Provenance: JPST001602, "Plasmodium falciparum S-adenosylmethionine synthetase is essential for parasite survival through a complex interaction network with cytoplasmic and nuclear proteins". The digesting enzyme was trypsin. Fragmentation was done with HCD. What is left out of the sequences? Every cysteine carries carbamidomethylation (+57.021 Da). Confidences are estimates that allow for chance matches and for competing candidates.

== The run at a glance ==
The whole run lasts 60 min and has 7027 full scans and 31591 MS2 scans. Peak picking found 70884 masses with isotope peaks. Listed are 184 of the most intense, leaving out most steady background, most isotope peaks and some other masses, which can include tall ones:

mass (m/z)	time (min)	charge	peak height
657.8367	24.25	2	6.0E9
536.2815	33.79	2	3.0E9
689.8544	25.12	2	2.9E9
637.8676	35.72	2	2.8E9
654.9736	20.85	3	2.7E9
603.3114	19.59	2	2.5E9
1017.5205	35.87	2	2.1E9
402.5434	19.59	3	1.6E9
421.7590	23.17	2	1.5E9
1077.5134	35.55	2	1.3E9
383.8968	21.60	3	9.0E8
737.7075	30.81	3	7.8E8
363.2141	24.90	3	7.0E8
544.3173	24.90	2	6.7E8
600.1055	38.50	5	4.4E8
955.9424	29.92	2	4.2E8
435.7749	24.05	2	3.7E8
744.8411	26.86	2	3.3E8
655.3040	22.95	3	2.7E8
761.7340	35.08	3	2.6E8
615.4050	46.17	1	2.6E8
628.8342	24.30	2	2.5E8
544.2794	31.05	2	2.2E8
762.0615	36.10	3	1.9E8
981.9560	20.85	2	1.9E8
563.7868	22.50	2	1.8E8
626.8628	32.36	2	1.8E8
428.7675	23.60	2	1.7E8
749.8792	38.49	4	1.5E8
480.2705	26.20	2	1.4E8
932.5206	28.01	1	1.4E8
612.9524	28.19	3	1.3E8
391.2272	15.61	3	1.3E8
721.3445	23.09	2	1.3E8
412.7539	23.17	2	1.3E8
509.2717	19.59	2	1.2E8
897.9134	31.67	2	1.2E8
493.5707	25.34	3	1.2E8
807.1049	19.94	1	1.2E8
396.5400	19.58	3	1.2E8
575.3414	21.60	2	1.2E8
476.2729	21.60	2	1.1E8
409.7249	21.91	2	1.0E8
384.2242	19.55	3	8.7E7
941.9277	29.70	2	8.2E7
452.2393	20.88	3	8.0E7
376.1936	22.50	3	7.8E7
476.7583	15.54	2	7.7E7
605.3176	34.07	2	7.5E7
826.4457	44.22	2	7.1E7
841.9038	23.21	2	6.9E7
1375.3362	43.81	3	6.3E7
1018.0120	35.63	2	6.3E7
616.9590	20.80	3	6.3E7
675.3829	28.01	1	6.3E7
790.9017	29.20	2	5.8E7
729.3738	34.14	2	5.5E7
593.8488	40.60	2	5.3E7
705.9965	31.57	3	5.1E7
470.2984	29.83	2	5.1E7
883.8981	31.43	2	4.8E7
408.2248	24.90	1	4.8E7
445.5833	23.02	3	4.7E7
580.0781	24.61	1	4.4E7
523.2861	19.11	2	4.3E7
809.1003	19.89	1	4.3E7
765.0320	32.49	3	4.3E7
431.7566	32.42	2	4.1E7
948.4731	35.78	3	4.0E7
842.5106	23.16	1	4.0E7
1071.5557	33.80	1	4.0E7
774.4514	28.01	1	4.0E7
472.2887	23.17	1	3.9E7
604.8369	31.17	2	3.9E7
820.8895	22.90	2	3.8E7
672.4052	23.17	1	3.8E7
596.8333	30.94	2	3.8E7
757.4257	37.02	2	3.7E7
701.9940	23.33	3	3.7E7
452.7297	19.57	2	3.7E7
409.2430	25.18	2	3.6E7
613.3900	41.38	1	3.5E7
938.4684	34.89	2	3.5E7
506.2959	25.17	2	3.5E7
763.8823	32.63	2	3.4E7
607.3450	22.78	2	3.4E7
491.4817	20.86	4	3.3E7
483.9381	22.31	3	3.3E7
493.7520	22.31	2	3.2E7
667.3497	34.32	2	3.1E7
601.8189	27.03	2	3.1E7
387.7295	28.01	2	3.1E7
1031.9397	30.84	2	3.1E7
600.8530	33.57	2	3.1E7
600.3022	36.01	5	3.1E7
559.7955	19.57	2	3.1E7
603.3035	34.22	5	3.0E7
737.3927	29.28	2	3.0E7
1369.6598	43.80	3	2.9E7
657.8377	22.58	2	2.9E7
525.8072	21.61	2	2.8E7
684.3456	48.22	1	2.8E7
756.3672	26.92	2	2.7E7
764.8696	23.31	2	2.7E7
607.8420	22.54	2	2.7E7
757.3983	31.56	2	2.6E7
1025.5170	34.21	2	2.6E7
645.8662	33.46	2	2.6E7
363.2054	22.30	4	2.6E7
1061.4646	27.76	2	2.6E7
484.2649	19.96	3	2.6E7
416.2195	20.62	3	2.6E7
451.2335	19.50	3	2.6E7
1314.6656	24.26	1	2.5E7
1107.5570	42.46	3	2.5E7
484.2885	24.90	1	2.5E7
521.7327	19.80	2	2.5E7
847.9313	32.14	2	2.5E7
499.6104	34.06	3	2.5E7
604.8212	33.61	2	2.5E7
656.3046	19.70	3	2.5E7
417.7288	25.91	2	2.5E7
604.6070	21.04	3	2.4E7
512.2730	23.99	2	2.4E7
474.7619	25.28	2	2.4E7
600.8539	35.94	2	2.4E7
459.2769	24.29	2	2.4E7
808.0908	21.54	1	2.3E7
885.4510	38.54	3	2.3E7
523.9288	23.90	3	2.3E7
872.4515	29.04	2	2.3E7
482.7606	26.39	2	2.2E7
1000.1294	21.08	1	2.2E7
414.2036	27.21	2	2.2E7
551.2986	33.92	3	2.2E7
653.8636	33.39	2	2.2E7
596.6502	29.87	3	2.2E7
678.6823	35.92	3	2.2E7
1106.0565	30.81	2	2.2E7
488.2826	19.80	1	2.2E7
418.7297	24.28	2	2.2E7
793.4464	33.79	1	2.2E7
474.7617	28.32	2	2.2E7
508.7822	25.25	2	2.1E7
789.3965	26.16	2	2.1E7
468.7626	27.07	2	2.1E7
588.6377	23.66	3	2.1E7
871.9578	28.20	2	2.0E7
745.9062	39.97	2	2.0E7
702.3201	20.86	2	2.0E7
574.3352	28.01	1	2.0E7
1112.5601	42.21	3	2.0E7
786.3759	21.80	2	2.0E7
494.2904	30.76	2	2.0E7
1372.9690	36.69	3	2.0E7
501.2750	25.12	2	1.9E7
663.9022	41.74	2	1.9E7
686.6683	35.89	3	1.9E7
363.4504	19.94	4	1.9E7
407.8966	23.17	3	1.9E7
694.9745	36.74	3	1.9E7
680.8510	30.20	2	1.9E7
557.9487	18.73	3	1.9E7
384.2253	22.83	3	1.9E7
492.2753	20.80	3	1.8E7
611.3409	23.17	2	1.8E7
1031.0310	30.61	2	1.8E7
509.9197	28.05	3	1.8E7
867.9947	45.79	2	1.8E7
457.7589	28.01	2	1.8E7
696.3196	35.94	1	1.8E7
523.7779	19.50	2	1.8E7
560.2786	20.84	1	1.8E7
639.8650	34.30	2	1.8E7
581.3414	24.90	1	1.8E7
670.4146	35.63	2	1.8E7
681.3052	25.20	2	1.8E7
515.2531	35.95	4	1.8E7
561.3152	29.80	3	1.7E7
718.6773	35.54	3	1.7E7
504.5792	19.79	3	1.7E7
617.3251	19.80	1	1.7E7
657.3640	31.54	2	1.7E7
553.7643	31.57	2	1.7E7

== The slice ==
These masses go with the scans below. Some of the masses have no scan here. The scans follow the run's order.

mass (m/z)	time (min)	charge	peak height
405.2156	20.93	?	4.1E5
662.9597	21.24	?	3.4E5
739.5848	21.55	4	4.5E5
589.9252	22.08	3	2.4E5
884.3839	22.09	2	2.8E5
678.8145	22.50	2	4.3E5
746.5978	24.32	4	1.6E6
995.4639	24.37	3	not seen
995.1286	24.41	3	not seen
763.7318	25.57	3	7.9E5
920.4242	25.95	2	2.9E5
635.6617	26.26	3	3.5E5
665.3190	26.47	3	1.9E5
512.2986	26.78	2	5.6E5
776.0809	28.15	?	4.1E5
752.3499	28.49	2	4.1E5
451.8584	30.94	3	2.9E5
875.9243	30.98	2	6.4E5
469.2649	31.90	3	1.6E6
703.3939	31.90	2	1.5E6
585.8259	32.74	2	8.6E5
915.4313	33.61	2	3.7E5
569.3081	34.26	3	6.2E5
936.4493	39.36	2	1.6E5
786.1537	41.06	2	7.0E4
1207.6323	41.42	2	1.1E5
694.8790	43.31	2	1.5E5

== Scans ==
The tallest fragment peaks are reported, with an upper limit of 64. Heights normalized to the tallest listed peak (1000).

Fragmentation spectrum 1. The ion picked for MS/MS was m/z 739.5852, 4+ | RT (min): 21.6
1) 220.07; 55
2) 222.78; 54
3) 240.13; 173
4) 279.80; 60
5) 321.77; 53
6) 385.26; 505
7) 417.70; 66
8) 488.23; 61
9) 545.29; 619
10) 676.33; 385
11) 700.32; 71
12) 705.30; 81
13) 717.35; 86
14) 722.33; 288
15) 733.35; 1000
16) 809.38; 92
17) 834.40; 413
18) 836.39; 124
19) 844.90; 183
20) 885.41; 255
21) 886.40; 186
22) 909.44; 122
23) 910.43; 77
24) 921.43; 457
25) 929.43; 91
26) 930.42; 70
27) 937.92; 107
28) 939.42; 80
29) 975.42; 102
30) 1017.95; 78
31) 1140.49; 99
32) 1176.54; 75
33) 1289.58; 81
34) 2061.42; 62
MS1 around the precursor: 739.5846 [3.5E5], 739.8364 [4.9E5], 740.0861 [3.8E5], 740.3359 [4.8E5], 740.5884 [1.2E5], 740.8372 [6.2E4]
Rank 1: EKTETQEESLNKEAAEGCSTGMCPLR [almost certain]
Fragment annotation: 385.26 [y3+], 545.29 [y4+], 676.33 [y5+], 733.35 [y6+], 834.40 [y7+], 417.70 [y7++], 921.43 [y8+], 705.30 [y13++], 488.23 [b4+], 717.35 [b6+], 975.42 [b8+], 1289.58 [b11+], 809.38 [b14++], 844.90 [b15++], 909.44 [b16++], 937.92 [b17++], 1017.95 [b18++], 1140.49 [b21++], 240.13 [b2-H2O+], 700.32 [b6-NH3+], 836.39 [b15-NH3++], 929.43 [b17-NH3++]

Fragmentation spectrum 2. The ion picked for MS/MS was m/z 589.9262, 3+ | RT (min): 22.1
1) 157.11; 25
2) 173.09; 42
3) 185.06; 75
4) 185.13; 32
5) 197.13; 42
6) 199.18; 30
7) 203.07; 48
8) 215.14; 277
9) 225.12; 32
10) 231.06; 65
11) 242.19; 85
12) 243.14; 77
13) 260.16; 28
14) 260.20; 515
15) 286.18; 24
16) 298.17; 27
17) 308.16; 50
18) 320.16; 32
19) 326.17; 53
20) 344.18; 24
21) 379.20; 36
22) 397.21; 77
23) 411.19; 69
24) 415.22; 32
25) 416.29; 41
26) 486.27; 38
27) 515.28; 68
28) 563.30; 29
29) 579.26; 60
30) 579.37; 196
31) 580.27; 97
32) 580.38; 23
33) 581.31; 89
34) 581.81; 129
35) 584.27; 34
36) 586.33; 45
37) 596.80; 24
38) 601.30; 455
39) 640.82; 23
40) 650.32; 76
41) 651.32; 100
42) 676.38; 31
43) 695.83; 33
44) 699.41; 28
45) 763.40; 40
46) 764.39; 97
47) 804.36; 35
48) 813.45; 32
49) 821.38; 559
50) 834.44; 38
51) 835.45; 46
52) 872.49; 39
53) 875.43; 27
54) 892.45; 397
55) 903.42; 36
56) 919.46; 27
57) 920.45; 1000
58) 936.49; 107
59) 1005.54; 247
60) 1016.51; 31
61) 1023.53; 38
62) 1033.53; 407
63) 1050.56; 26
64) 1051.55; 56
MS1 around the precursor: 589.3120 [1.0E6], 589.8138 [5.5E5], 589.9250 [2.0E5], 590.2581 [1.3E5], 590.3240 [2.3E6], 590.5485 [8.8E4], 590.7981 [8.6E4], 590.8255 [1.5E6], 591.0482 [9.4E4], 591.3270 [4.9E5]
Rank 1: DDEESSEYHLSESIK [about even]
Fragment annotation: 260.20 [y2+], 563.30 [y5+], 676.38 [y6+], 813.45 [y7+], 596.80 [y10++], 231.06 [b2+], 242.19 [y2-H2O+], 695.83 [y12-H2O++], 203.07 [a2+]

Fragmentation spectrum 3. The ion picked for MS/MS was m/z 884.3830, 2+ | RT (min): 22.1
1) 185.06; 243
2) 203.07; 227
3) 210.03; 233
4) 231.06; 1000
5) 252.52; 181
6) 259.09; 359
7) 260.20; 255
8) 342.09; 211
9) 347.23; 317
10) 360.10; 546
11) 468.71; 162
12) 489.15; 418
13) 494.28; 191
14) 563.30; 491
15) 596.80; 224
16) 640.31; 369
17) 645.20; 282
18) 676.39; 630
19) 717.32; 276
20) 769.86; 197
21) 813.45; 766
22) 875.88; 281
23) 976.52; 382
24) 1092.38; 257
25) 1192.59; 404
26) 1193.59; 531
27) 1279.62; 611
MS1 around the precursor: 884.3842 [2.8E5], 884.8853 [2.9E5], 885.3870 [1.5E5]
Rank 1: DDEESSEYHLSESIK [almost certain]
Fragment annotation: 260.20 [y2+], 347.23 [y3+], 563.30 [y5+], 676.39 [y6+], 813.45 [y7+], 976.52 [y8+], 1192.59 [y10+], 596.80 [y10++], 1279.62 [y11+], 640.31 [y11++], 231.06 [b2+], 360.10 [b3+], 489.15 [b4+], 1092.38 [b9+], 342.09 [b3-H2O+], 645.20 [b6-H2O+], 203.07 [a2+], 259.09 [EE internal], 1193.59 [y10+ isotope]

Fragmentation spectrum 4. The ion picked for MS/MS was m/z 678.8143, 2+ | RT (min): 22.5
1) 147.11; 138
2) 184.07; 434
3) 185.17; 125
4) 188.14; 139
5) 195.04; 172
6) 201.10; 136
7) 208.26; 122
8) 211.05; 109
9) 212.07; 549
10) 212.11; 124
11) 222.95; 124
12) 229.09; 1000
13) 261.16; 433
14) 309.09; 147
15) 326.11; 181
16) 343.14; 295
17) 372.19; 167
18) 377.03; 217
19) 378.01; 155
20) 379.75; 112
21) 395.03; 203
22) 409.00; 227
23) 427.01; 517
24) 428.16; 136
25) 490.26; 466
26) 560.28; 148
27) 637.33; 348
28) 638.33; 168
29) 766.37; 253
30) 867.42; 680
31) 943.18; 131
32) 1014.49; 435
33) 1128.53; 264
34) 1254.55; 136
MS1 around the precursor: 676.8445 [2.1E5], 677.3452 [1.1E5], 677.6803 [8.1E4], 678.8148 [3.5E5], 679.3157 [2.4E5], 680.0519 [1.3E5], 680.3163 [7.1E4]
Rank 1: NNNFTEFTQNK [almost certain]
Fragment annotation: 147.11 [y1+], 261.16 [y2+], 490.26 [y4+], 637.33 [y5+], 766.37 [y6+], 867.42 [y7+], 1014.49 [y8+], 1128.53 [y9+], 229.09 [b2+], 343.14 [b3+], 372.19 [y3-NH3+], 212.07 [b2-NH3+], 326.11 [b3-NH3+], 201.10 [a2+]

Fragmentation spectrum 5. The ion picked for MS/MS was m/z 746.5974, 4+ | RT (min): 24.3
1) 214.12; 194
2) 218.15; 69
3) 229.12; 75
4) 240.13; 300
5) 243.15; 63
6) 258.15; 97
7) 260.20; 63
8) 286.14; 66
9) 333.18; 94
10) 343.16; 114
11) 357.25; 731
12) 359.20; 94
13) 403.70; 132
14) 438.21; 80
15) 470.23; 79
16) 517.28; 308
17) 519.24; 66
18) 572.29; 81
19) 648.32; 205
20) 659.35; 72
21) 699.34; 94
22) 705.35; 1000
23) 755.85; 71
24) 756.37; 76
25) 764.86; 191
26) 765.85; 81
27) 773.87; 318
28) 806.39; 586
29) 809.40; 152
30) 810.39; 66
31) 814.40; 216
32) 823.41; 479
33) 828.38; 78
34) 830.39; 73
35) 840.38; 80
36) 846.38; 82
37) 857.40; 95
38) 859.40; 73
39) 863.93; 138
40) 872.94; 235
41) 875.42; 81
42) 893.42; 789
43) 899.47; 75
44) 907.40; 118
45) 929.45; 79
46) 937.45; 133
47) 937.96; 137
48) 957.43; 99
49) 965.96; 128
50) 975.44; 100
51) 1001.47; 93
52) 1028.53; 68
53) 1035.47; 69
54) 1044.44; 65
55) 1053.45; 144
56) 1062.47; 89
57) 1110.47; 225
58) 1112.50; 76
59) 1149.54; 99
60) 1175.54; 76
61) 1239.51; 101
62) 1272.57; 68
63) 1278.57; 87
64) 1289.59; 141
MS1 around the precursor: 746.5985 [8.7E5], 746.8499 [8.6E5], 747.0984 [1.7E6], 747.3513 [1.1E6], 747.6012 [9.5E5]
Rank 1: EKTETQEESLNKEVVEGCSTGMCPLK [almost certain]
Fragment annotation: 260.20 [y2+], 357.25 [y3+], 517.28 [y4+], 648.32 [y5+], 705.35 [y6+], 806.39 [y7+], 403.70 [y7++], 893.42 [y8+], 1053.45 [y9+], 1110.47 [y10+], 1239.51 [y11+], 258.15 [b2+], 359.20 [b3+], 846.38 [b7+], 975.44 [b8+], 1062.47 [b9+], 1175.54 [b10+], 1289.59 [b11+], 773.87 [b13++], 823.41 [b14++], 872.94 [b15++], 937.45 [b16++], 965.96 [b17++], 875.42 [y8-H2O+], 438.21 [y8-H2O++], 240.13 [b2-H2O+], 470.23 [b4-H2O+], 286.14 [b5-H2O++], 699.34 [b6-H2O+], 828.38 [b7-H2O+], 957.43 [b8-H2O+], 1044.44 [b9-H2O+], 1272.57 [b11-NH3+], 764.86 [b13-H2O++], 814.40 [b14-H2O++], 863.93 [b15-H2O++], 229.12 [EV internal], 243.15 [NK internal]

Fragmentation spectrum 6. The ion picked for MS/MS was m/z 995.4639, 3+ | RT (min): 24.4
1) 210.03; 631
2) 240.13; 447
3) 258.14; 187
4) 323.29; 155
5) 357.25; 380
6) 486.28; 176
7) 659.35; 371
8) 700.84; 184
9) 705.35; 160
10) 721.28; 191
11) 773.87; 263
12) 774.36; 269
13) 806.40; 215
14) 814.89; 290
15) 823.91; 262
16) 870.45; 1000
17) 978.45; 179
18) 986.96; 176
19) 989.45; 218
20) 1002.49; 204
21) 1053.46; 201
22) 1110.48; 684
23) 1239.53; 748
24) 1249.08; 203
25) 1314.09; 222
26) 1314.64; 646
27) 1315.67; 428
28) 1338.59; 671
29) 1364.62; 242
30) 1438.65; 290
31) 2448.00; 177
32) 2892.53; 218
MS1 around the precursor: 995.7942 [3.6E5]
Rank 1: EKTETQEESLNKEVVEGCSTGMCPLK at M+1 [about even]; alternatively EKTETQEESLN(+0.98)KEVVEGCSTGMCPLK [less likely]; alternatively EKTETQ(+0.98)EESLNKEVVEGCSTGMCPLK [less likely]
A deamidated peptide is hard to tell from a heavier isotope of the unmodified one.
Fragment annotation, assuming the first: 357.25 [y3+], 705.35 [y6+], 806.40 [y7+], 1053.46 [y9+], 1110.48 [y10+], 1239.53 [y11+], 1338.59 [y12+], 258.14 [b2+], 773.87 [b13++], 1314.09 [b23++], 240.13 [b2-H2O+], 700.84 [b12-NH3++], 814.89 [b14-NH3++], 989.45 [p-NH3+++]

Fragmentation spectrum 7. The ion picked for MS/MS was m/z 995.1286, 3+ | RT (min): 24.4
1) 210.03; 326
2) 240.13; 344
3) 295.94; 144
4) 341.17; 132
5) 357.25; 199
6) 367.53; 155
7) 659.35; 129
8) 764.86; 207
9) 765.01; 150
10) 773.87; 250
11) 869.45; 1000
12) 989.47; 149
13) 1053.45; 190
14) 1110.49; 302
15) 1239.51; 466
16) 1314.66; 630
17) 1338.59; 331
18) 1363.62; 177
The same neutral mass as scan 5, at another charge and at about the same time. The peaks in common include that scan's b13++, y3+, y9+, y10+ and y11+.
Rank 1: EKTETQEESLNKEVVEGCSTGMCPLK [highly likely]
Fragment annotation: 357.25 [y3+], 1053.45 [y9+], 1110.49 [y10+], 1239.51 [y11+], 1338.59 [y12+], 1363.62 [y24++], 773.87 [b13++], 240.13 [b2-H2O+], 764.86 [b13-H2O++], 989.47 [p-NH3+++]

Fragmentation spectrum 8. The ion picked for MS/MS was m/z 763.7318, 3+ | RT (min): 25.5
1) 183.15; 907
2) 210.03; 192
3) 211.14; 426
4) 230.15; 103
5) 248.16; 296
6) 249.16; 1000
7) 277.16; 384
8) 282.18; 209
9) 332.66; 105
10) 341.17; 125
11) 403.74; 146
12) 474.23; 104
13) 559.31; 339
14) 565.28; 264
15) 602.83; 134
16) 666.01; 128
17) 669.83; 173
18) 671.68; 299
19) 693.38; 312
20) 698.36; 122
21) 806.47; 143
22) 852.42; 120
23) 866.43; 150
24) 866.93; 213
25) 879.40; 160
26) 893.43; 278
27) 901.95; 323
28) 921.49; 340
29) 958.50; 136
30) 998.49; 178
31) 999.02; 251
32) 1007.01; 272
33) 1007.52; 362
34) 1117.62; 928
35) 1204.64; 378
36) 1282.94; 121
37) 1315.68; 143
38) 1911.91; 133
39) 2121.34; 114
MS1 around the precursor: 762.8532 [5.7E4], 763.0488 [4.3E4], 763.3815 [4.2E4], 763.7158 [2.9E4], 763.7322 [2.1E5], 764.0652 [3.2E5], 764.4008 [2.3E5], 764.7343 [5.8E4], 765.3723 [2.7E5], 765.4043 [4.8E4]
Rank 1: LYPIANGNNQSPVDIKTSETK [almost certain]
Fragment annotation: 248.16 [y2+], 565.28 [y5+], 693.38 [y6+], 806.47 [y7+], 921.49 [y8+], 1117.62 [y10+], 559.31 [y10++], 1204.64 [y11+], 602.83 [y11++], 866.43 [y16++], 901.95 [y17++], 958.50 [y18++], 1007.01 [y19++], 671.68 [y19+++], 277.16 [b2+], 230.15 [y2-H2O+], 1315.68 [y12-NH3+], 893.43 [y17-NH3++], 998.49 [y19-NH3++], 249.16 [a2+], 183.15 [PI-CO internal], 211.14 [PI internal], 282.18 [PIA internal], 866.93 [y16++ isotope]

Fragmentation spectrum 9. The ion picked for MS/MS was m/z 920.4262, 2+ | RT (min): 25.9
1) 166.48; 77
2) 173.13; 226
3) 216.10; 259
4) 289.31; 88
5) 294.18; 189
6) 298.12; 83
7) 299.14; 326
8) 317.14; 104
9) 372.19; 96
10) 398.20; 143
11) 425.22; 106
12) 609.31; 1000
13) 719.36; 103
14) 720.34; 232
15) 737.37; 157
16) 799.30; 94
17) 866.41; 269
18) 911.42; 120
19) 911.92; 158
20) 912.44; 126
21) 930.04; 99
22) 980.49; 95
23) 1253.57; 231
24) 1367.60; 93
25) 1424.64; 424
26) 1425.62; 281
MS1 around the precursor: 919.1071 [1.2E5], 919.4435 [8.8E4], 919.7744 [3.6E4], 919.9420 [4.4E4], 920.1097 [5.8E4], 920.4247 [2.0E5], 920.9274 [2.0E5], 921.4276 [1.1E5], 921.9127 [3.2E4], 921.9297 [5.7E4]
Rank 1: QSTVGNCNIEQPSMFK [almost certain]
Fragment annotation: 294.18 [y2+], 425.22 [y3+], 609.31 [y5+], 737.37 [y6+], 866.41 [y7+], 1253.57 [y10+], 1367.60 [y11+], 1424.64 [y12+], 216.10 [b2+], 317.14 [b3+], 720.34 [y6-NH3+], 299.14 [b3-H2O+], 398.20 [b4-H2O+], 911.42 [p-H2O++], 911.92 [p-H2O++ isotope]

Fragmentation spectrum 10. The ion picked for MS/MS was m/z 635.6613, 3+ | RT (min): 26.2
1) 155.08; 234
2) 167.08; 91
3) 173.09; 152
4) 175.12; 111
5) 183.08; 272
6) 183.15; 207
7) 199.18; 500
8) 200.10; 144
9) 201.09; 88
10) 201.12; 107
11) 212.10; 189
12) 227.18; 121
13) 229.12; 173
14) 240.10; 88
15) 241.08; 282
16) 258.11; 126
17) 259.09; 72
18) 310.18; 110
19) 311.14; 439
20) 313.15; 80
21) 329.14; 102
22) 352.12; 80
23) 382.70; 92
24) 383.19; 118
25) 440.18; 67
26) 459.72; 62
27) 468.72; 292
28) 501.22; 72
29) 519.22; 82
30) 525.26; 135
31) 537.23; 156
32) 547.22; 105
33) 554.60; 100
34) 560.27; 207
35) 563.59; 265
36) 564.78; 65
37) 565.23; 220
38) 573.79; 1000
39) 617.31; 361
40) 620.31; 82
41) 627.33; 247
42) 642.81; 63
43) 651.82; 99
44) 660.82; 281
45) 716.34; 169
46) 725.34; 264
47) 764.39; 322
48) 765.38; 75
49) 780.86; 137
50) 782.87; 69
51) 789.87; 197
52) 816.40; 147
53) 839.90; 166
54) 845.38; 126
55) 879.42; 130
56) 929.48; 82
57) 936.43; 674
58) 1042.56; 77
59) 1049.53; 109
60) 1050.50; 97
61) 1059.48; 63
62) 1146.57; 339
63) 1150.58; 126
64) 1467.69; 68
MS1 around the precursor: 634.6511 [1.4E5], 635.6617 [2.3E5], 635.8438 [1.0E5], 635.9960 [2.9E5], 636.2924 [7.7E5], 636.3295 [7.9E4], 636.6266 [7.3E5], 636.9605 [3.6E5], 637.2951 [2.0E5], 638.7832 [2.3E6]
Rank 1: LIPNTSESESKVFYYK [highly likely]
Fragment annotation: 310.18 [y2+], 620.31 [y4+], 1150.58 [y9+], 839.90 [y14++], 560.27 [y14+++], 227.18 [b2+], 782.87 [y13-NH3++], 199.18 [a2+]
Probably co-isolated: EAQEESSPIGDHGTFFR, charge 3, m/z 636.29; its peaks: 175.12 [y1+], 201.09 [b2+], 329.14 [b3+], 627.33 [y5+], 764.39 [y6+], 879.42 [y7+], 936.43 [y8+], 1146.57 [y10+]

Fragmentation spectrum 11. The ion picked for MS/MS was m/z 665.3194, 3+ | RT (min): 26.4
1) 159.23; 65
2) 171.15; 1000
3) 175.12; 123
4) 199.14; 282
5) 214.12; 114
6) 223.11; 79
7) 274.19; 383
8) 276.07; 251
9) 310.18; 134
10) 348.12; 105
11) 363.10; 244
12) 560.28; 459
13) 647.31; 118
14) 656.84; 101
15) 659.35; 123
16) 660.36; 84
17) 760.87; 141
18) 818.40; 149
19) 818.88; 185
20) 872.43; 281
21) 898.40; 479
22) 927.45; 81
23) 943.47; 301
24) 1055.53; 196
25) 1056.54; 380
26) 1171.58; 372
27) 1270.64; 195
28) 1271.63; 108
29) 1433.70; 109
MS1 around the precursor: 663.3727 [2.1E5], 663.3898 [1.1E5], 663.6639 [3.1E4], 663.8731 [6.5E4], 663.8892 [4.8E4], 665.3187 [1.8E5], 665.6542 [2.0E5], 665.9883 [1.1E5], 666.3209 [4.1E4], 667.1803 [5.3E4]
Rank 1: VVCDSYVDLAYNREYK [almost certain]
Fragment annotation: 310.18 [y2+], 872.43 [y6+], 943.47 [y7+], 1056.54 [y8+], 1171.58 [y9+], 1270.64 [y10+], 1433.70 [y11+], 760.87 [y12++], 818.40 [y13++], 898.40 [y14++], 199.14 [b2+], 171.15 [a2+], 276.07 [CD internal], 363.10 [CDS internal]

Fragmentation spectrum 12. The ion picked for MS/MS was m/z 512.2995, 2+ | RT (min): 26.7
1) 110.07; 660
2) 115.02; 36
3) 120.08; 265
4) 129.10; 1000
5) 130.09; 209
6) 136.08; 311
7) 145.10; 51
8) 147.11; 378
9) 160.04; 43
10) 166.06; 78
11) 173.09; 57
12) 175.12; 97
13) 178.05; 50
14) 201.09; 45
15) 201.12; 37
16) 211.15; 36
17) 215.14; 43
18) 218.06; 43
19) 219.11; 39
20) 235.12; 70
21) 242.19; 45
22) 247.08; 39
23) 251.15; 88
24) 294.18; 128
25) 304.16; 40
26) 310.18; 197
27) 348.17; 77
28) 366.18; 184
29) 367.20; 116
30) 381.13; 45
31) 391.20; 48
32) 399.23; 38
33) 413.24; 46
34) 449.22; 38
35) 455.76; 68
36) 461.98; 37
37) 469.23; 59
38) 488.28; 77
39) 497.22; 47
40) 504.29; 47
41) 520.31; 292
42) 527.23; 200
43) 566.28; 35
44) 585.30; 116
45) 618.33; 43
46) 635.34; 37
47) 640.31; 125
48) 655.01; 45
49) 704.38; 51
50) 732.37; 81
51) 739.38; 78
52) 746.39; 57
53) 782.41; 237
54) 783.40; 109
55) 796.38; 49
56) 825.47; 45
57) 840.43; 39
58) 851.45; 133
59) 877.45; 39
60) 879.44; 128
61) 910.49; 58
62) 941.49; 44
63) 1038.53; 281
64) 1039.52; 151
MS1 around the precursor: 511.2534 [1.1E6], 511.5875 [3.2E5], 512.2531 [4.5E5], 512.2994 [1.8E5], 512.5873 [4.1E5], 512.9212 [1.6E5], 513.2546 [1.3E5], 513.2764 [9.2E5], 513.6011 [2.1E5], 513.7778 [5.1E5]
Rank 1: IKFDPLYK [almost certain]
Fragment annotation: 147.11 [y1+], 310.18 [y2+], 520.31 [y4+], 635.34 [y5+], 782.41 [y6+], 910.49 [y7+], 455.76 [y7++], 242.19 [b2+], 504.29 [b4+], 129.10 [y1-H2O+], 130.09 [y1-NH3+], 391.20 [KFD internal], 120.08 [imm F], 136.08 [imm Y]
Probably co-isolated: MDIHPTTVICGYK, charge 3, m/z 512.25; its peaks: 247.08 [b2+], 367.20 [y3+], 497.22 [b4+], 527.23 [y4+], 640.31 [y5+], 739.38 [y6+], 840.43 [y7+], 1038.53 [y9+]

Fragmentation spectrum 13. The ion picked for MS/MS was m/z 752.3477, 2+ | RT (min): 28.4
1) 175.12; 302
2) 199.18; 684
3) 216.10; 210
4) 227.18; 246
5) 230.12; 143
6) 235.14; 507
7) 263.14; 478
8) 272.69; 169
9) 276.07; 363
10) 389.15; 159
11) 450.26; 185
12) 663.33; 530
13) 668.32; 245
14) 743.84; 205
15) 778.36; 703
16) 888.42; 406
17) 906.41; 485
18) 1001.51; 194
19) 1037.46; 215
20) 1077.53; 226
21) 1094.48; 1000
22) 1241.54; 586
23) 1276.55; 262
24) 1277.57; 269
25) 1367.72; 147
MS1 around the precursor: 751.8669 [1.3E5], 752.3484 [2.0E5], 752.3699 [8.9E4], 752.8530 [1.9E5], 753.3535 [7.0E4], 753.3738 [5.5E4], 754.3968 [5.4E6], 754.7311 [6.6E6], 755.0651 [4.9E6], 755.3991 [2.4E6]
Rank 1: VYFGMQDGSVNMR [highly likely]
Fragment annotation: 175.12 [y1+], 663.33 [y6+], 778.36 [y7+], 906.41 [y8+], 1037.46 [y9+], 1094.48 [y10+], 1241.54 [y11+], 263.14 [b2+], 235.14 [a2+], 743.84 [p-NH3++]

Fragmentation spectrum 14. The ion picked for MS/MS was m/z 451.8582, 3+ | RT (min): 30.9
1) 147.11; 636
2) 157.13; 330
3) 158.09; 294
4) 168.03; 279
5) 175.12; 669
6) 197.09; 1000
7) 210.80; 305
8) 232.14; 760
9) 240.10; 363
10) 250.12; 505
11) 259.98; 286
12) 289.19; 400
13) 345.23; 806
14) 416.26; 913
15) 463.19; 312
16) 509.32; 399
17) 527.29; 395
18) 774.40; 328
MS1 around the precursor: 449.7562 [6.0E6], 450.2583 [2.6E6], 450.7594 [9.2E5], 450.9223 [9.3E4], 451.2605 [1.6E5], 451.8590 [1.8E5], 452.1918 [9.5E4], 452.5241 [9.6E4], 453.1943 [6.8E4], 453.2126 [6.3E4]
Rank 1: no peptide assigned

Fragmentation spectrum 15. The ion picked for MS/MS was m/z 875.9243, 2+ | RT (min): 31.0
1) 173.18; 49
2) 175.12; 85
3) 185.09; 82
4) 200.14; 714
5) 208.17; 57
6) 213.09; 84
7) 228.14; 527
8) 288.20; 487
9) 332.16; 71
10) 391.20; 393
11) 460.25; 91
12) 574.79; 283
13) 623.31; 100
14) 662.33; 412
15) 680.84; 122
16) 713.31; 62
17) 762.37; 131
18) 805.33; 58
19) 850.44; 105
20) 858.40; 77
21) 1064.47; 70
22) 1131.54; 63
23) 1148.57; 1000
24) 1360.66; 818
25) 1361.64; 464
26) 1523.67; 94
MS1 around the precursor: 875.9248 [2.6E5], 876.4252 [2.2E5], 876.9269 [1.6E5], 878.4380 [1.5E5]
Rank 1: NLYPDPSNNLYGDLR [almost certain]
Fragment annotation: 175.12 [y1+], 288.20 [y2+], 460.25 [y4+], 623.31 [y5+], 850.44 [y7+], 1148.57 [y10+], 574.79 [y10++], 1360.66 [y12+], 680.84 [y12++], 762.37 [y13++], 228.14 [b2+], 391.20 [b3+], 1131.54 [y10-NH3+], 200.14 [a2+], 185.09 [PS internal], 213.09 [PD internal]

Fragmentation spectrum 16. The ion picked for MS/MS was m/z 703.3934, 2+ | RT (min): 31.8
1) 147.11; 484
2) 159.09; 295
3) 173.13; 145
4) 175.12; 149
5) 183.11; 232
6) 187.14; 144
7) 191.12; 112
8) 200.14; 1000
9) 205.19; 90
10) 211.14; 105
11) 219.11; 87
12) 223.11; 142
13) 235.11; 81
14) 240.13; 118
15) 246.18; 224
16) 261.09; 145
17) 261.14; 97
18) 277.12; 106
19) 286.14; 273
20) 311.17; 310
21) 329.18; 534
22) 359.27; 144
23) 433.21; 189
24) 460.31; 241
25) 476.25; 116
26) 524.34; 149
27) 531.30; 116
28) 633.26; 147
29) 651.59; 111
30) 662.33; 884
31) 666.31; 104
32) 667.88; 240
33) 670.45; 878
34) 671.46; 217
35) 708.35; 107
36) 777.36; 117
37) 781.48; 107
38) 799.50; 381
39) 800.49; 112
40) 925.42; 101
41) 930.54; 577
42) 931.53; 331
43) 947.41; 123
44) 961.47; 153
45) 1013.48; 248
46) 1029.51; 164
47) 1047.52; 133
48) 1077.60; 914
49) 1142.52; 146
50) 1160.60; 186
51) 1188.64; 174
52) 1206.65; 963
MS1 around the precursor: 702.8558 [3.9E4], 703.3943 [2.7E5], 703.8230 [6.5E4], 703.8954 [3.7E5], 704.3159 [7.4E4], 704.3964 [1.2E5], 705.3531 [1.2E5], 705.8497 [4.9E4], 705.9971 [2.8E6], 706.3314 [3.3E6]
Rank 1: AKEFMEPLTLVK [almost certain]
Fragment annotation: 147.11 [y1+], 246.18 [y2+], 359.27 [y3+], 460.31 [y4+], 670.45 [y6+], 799.50 [y7+], 930.54 [y8+], 1077.60 [y9+], 1206.65 [y10+], 667.88 [y11++], 200.14 [b2+], 329.18 [b3+], 476.25 [b4+], 1047.52 [b9+], 1160.60 [b10+], 781.48 [y7-H2O+], 1188.64 [y10-H2O+], 183.11 [b2-NH3+], 311.17 [b3-H2O+], 1029.51 [b9-H2O+], 211.14 [PL internal], 261.09 [ME internal], 277.12 [EF internal], 524.34 [PLTLV internal]

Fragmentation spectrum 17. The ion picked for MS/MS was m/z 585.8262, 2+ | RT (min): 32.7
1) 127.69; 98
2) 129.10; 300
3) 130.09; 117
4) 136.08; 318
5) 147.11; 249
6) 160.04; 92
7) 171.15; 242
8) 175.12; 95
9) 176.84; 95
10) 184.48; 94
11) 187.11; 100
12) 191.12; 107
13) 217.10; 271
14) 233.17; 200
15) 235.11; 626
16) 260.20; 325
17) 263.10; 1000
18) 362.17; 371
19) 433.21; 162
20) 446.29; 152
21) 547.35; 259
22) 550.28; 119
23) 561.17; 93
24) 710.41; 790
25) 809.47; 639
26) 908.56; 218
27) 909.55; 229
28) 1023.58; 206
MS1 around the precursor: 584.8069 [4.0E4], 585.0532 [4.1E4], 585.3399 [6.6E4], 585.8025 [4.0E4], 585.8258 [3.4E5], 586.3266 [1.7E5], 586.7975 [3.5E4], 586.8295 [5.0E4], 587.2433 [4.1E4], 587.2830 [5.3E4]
Rank 1: FDVVYTSVLK [almost certain]
Fragment annotation: 147.11 [y1+], 260.20 [y2+], 446.29 [y4+], 547.35 [y5+], 710.41 [y6+], 809.47 [y7+], 908.56 [y8+], 1023.58 [y9+], 263.10 [b2+], 362.17 [b3+], 129.10 [y1-H2O+], 130.09 [y1-NH3+], 235.11 [a2+], 187.11 [SV internal], 136.08 [imm Y]

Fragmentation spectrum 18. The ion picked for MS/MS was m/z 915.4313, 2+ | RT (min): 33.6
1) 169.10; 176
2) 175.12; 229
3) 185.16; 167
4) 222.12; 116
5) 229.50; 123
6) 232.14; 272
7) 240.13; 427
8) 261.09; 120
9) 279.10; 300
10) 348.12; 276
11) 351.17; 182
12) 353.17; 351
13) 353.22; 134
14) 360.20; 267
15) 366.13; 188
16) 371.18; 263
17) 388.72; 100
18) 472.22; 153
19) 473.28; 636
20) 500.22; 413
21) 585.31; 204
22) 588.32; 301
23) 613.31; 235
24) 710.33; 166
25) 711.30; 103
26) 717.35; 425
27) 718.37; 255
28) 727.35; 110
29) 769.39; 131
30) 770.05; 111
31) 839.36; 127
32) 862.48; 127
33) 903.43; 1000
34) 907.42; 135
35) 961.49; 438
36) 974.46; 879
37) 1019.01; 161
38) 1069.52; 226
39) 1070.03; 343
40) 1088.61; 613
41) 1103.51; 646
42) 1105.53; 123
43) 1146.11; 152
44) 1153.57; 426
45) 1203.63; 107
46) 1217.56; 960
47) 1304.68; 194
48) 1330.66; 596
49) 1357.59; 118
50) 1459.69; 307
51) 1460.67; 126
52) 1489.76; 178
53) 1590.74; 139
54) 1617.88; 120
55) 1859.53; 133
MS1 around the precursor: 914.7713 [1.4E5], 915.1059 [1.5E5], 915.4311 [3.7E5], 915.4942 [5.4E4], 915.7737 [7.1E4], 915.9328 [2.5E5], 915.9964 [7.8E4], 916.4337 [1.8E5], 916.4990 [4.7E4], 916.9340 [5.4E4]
Rank 1: (-17.03)-QKMELNEAWEDLQGR [almost certain]
Fragment annotation: 175.12 [y1+], 232.14 [y2+], 360.20 [y3+], 473.28 [y4+], 588.32 [y5+], 717.35 [y6+], 903.43 [y7+], 974.46 [y8+], 1103.51 [y9+], 1217.56 [y10+], 1330.66 [y11+], 1459.69 [y12+], 1590.74 [y13+], 240.13 [b2+], 371.18 [b3+], 500.22 [b4+], 613.31 [b5+], 727.35 [b6+], 1357.59 [b11+], 222.12 [b2-H2O+], 353.17 [b3-H2O+], 839.36 [b7-NH3+], 472.22 [a4+], 585.31 [a5+], 261.09 [ME internal]

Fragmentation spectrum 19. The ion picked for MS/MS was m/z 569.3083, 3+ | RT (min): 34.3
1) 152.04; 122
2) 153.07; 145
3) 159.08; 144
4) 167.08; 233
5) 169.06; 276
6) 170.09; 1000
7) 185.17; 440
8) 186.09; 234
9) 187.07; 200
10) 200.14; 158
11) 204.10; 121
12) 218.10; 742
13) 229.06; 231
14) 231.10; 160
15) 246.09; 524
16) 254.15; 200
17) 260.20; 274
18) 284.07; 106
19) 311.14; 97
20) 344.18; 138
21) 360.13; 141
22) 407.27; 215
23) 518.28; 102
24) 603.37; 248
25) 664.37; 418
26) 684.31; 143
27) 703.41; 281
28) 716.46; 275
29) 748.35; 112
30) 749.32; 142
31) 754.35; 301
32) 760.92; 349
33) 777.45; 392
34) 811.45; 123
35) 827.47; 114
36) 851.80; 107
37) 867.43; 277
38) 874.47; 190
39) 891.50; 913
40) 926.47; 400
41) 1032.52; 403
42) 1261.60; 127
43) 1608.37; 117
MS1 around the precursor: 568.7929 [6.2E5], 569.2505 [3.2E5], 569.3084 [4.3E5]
Rank 1: GQDYRELQLTELLK [highly likely]
Fragment annotation: 260.20 [y2+], 603.37 [y5+], 716.46 [y6+], 703.41 [y11++], 760.92 [y12++], 186.09 [b2+], 749.32 [b6+], 827.47 [y7-NH3+], 169.06 [b2-NH3+]
Probably co-isolated: NMNIEQFLK, charge 2, m/z 568.79; its peaks: 246.09 [b2+], 360.13 [b3+], 407.27 [y3+], 664.37 [y5+], 777.45 [y6+], 891.50 [y7+]

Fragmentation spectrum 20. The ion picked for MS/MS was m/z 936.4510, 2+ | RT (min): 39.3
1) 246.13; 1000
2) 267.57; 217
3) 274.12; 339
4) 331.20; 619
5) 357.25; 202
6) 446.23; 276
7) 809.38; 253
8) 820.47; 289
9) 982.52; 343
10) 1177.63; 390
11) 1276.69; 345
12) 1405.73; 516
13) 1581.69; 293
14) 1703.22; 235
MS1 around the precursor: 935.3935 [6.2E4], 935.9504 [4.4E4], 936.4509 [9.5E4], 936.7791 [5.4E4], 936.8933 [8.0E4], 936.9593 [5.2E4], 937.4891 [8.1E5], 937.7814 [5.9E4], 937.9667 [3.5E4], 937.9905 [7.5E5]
Rank 1: CLQDDSGIYFILDPSK at M+1 [highly likely]
Fragment annotation: 331.20 [y3+], 446.23 [y4+], 982.52 [y8+], 274.12 [b2+], 246.13 [a2+]

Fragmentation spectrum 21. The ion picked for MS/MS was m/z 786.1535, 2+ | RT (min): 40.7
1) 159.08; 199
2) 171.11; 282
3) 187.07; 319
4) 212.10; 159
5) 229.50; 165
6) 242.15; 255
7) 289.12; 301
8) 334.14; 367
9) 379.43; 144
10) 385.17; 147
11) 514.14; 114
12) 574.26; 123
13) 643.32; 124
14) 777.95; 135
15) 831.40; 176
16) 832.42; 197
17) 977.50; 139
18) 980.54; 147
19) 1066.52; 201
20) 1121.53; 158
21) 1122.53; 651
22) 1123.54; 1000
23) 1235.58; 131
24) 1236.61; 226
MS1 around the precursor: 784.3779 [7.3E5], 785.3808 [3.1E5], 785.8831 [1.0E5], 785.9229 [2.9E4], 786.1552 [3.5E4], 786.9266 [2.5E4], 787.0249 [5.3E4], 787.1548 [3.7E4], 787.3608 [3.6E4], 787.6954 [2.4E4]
Rank 1: no reliable match

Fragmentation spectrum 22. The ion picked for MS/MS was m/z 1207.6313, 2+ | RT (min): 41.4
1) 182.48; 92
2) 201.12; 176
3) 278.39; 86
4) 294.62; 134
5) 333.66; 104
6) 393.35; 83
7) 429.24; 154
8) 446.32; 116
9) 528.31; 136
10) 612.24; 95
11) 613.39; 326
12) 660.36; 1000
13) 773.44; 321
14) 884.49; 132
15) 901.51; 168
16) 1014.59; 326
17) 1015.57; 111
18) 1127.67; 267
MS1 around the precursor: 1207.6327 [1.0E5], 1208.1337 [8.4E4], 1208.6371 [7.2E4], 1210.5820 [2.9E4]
Rank 1: SLLDVQEECNVILQLPTEVSK [highly likely]
Fragment annotation: 660.36 [y6+], 773.44 [y7+], 901.51 [y8+], 1014.59 [y9+], 1127.67 [y10+], 201.12 [b2+], 429.24 [b4+], 528.31 [b5+]

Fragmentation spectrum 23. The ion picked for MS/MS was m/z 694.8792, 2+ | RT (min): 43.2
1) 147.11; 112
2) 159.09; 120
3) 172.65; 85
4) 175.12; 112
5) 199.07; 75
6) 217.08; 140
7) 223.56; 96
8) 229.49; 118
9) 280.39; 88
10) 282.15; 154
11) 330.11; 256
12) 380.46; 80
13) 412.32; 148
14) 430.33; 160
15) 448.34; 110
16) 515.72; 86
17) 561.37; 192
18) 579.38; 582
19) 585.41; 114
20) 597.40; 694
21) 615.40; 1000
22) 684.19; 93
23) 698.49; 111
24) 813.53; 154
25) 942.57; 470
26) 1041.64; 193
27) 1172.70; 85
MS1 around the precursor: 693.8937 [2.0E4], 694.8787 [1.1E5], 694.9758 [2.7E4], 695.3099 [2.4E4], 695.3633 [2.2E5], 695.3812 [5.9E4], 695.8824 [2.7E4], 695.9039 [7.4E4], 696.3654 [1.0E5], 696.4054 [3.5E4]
Rank 1: DTMVEDLVVLVR [almost certain]
Fragment annotation: 175.12 [y1+], 585.41 [y5+], 698.49 [y6+], 813.53 [y7+], 942.57 [y8+], 1041.64 [y9+], 217.08 [b2+], 199.07 [b2-H2O+], 330.11 [b3-H2O+]

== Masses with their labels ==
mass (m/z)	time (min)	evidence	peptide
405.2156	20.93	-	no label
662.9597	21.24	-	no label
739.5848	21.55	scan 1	EKTETQEESLNKEAAEGCSTGMCPLR
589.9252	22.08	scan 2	DDEESSEYHLSESIK (uncertain)
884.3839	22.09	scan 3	DDEESSEYHLSESIK
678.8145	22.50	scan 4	NNNFTEFTQNK
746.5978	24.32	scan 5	EKTETQEESLNKEVVEGCSTGMCPLK
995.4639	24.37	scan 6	EKTETQEESLNKEVVEGCSTGMCPLK at M+1 (uncertain)
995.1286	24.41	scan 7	EKTETQEESLNKEVVEGCSTGMCPLK
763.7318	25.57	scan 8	LYPIANGNNQSPVDIKTSETK
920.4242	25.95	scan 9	QSTVGNCNIEQPSMFK
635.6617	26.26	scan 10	LIPNTSESESKVFYYK
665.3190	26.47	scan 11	VVCDSYVDLAYNREYK
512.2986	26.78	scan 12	IKFDPLYK
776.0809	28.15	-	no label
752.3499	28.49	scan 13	VYFGMQDGSVNMR
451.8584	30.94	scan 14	no label
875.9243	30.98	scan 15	NLYPDPSNNLYGDLR
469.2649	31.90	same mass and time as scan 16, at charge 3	AKEFMEPLTLVK
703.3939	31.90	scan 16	AKEFMEPLTLVK
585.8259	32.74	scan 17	FDVVYTSVLK
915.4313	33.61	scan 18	(-17.03)-QKMELNEAWEDLQGR
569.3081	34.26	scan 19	GQDYRELQLTELLK
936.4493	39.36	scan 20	CLQDDSGIYFILDPSK at M+1
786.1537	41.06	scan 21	no label
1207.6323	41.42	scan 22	SLLDVQEECNVILQLPTEVSK
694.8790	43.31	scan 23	DTMVEDLVVLVR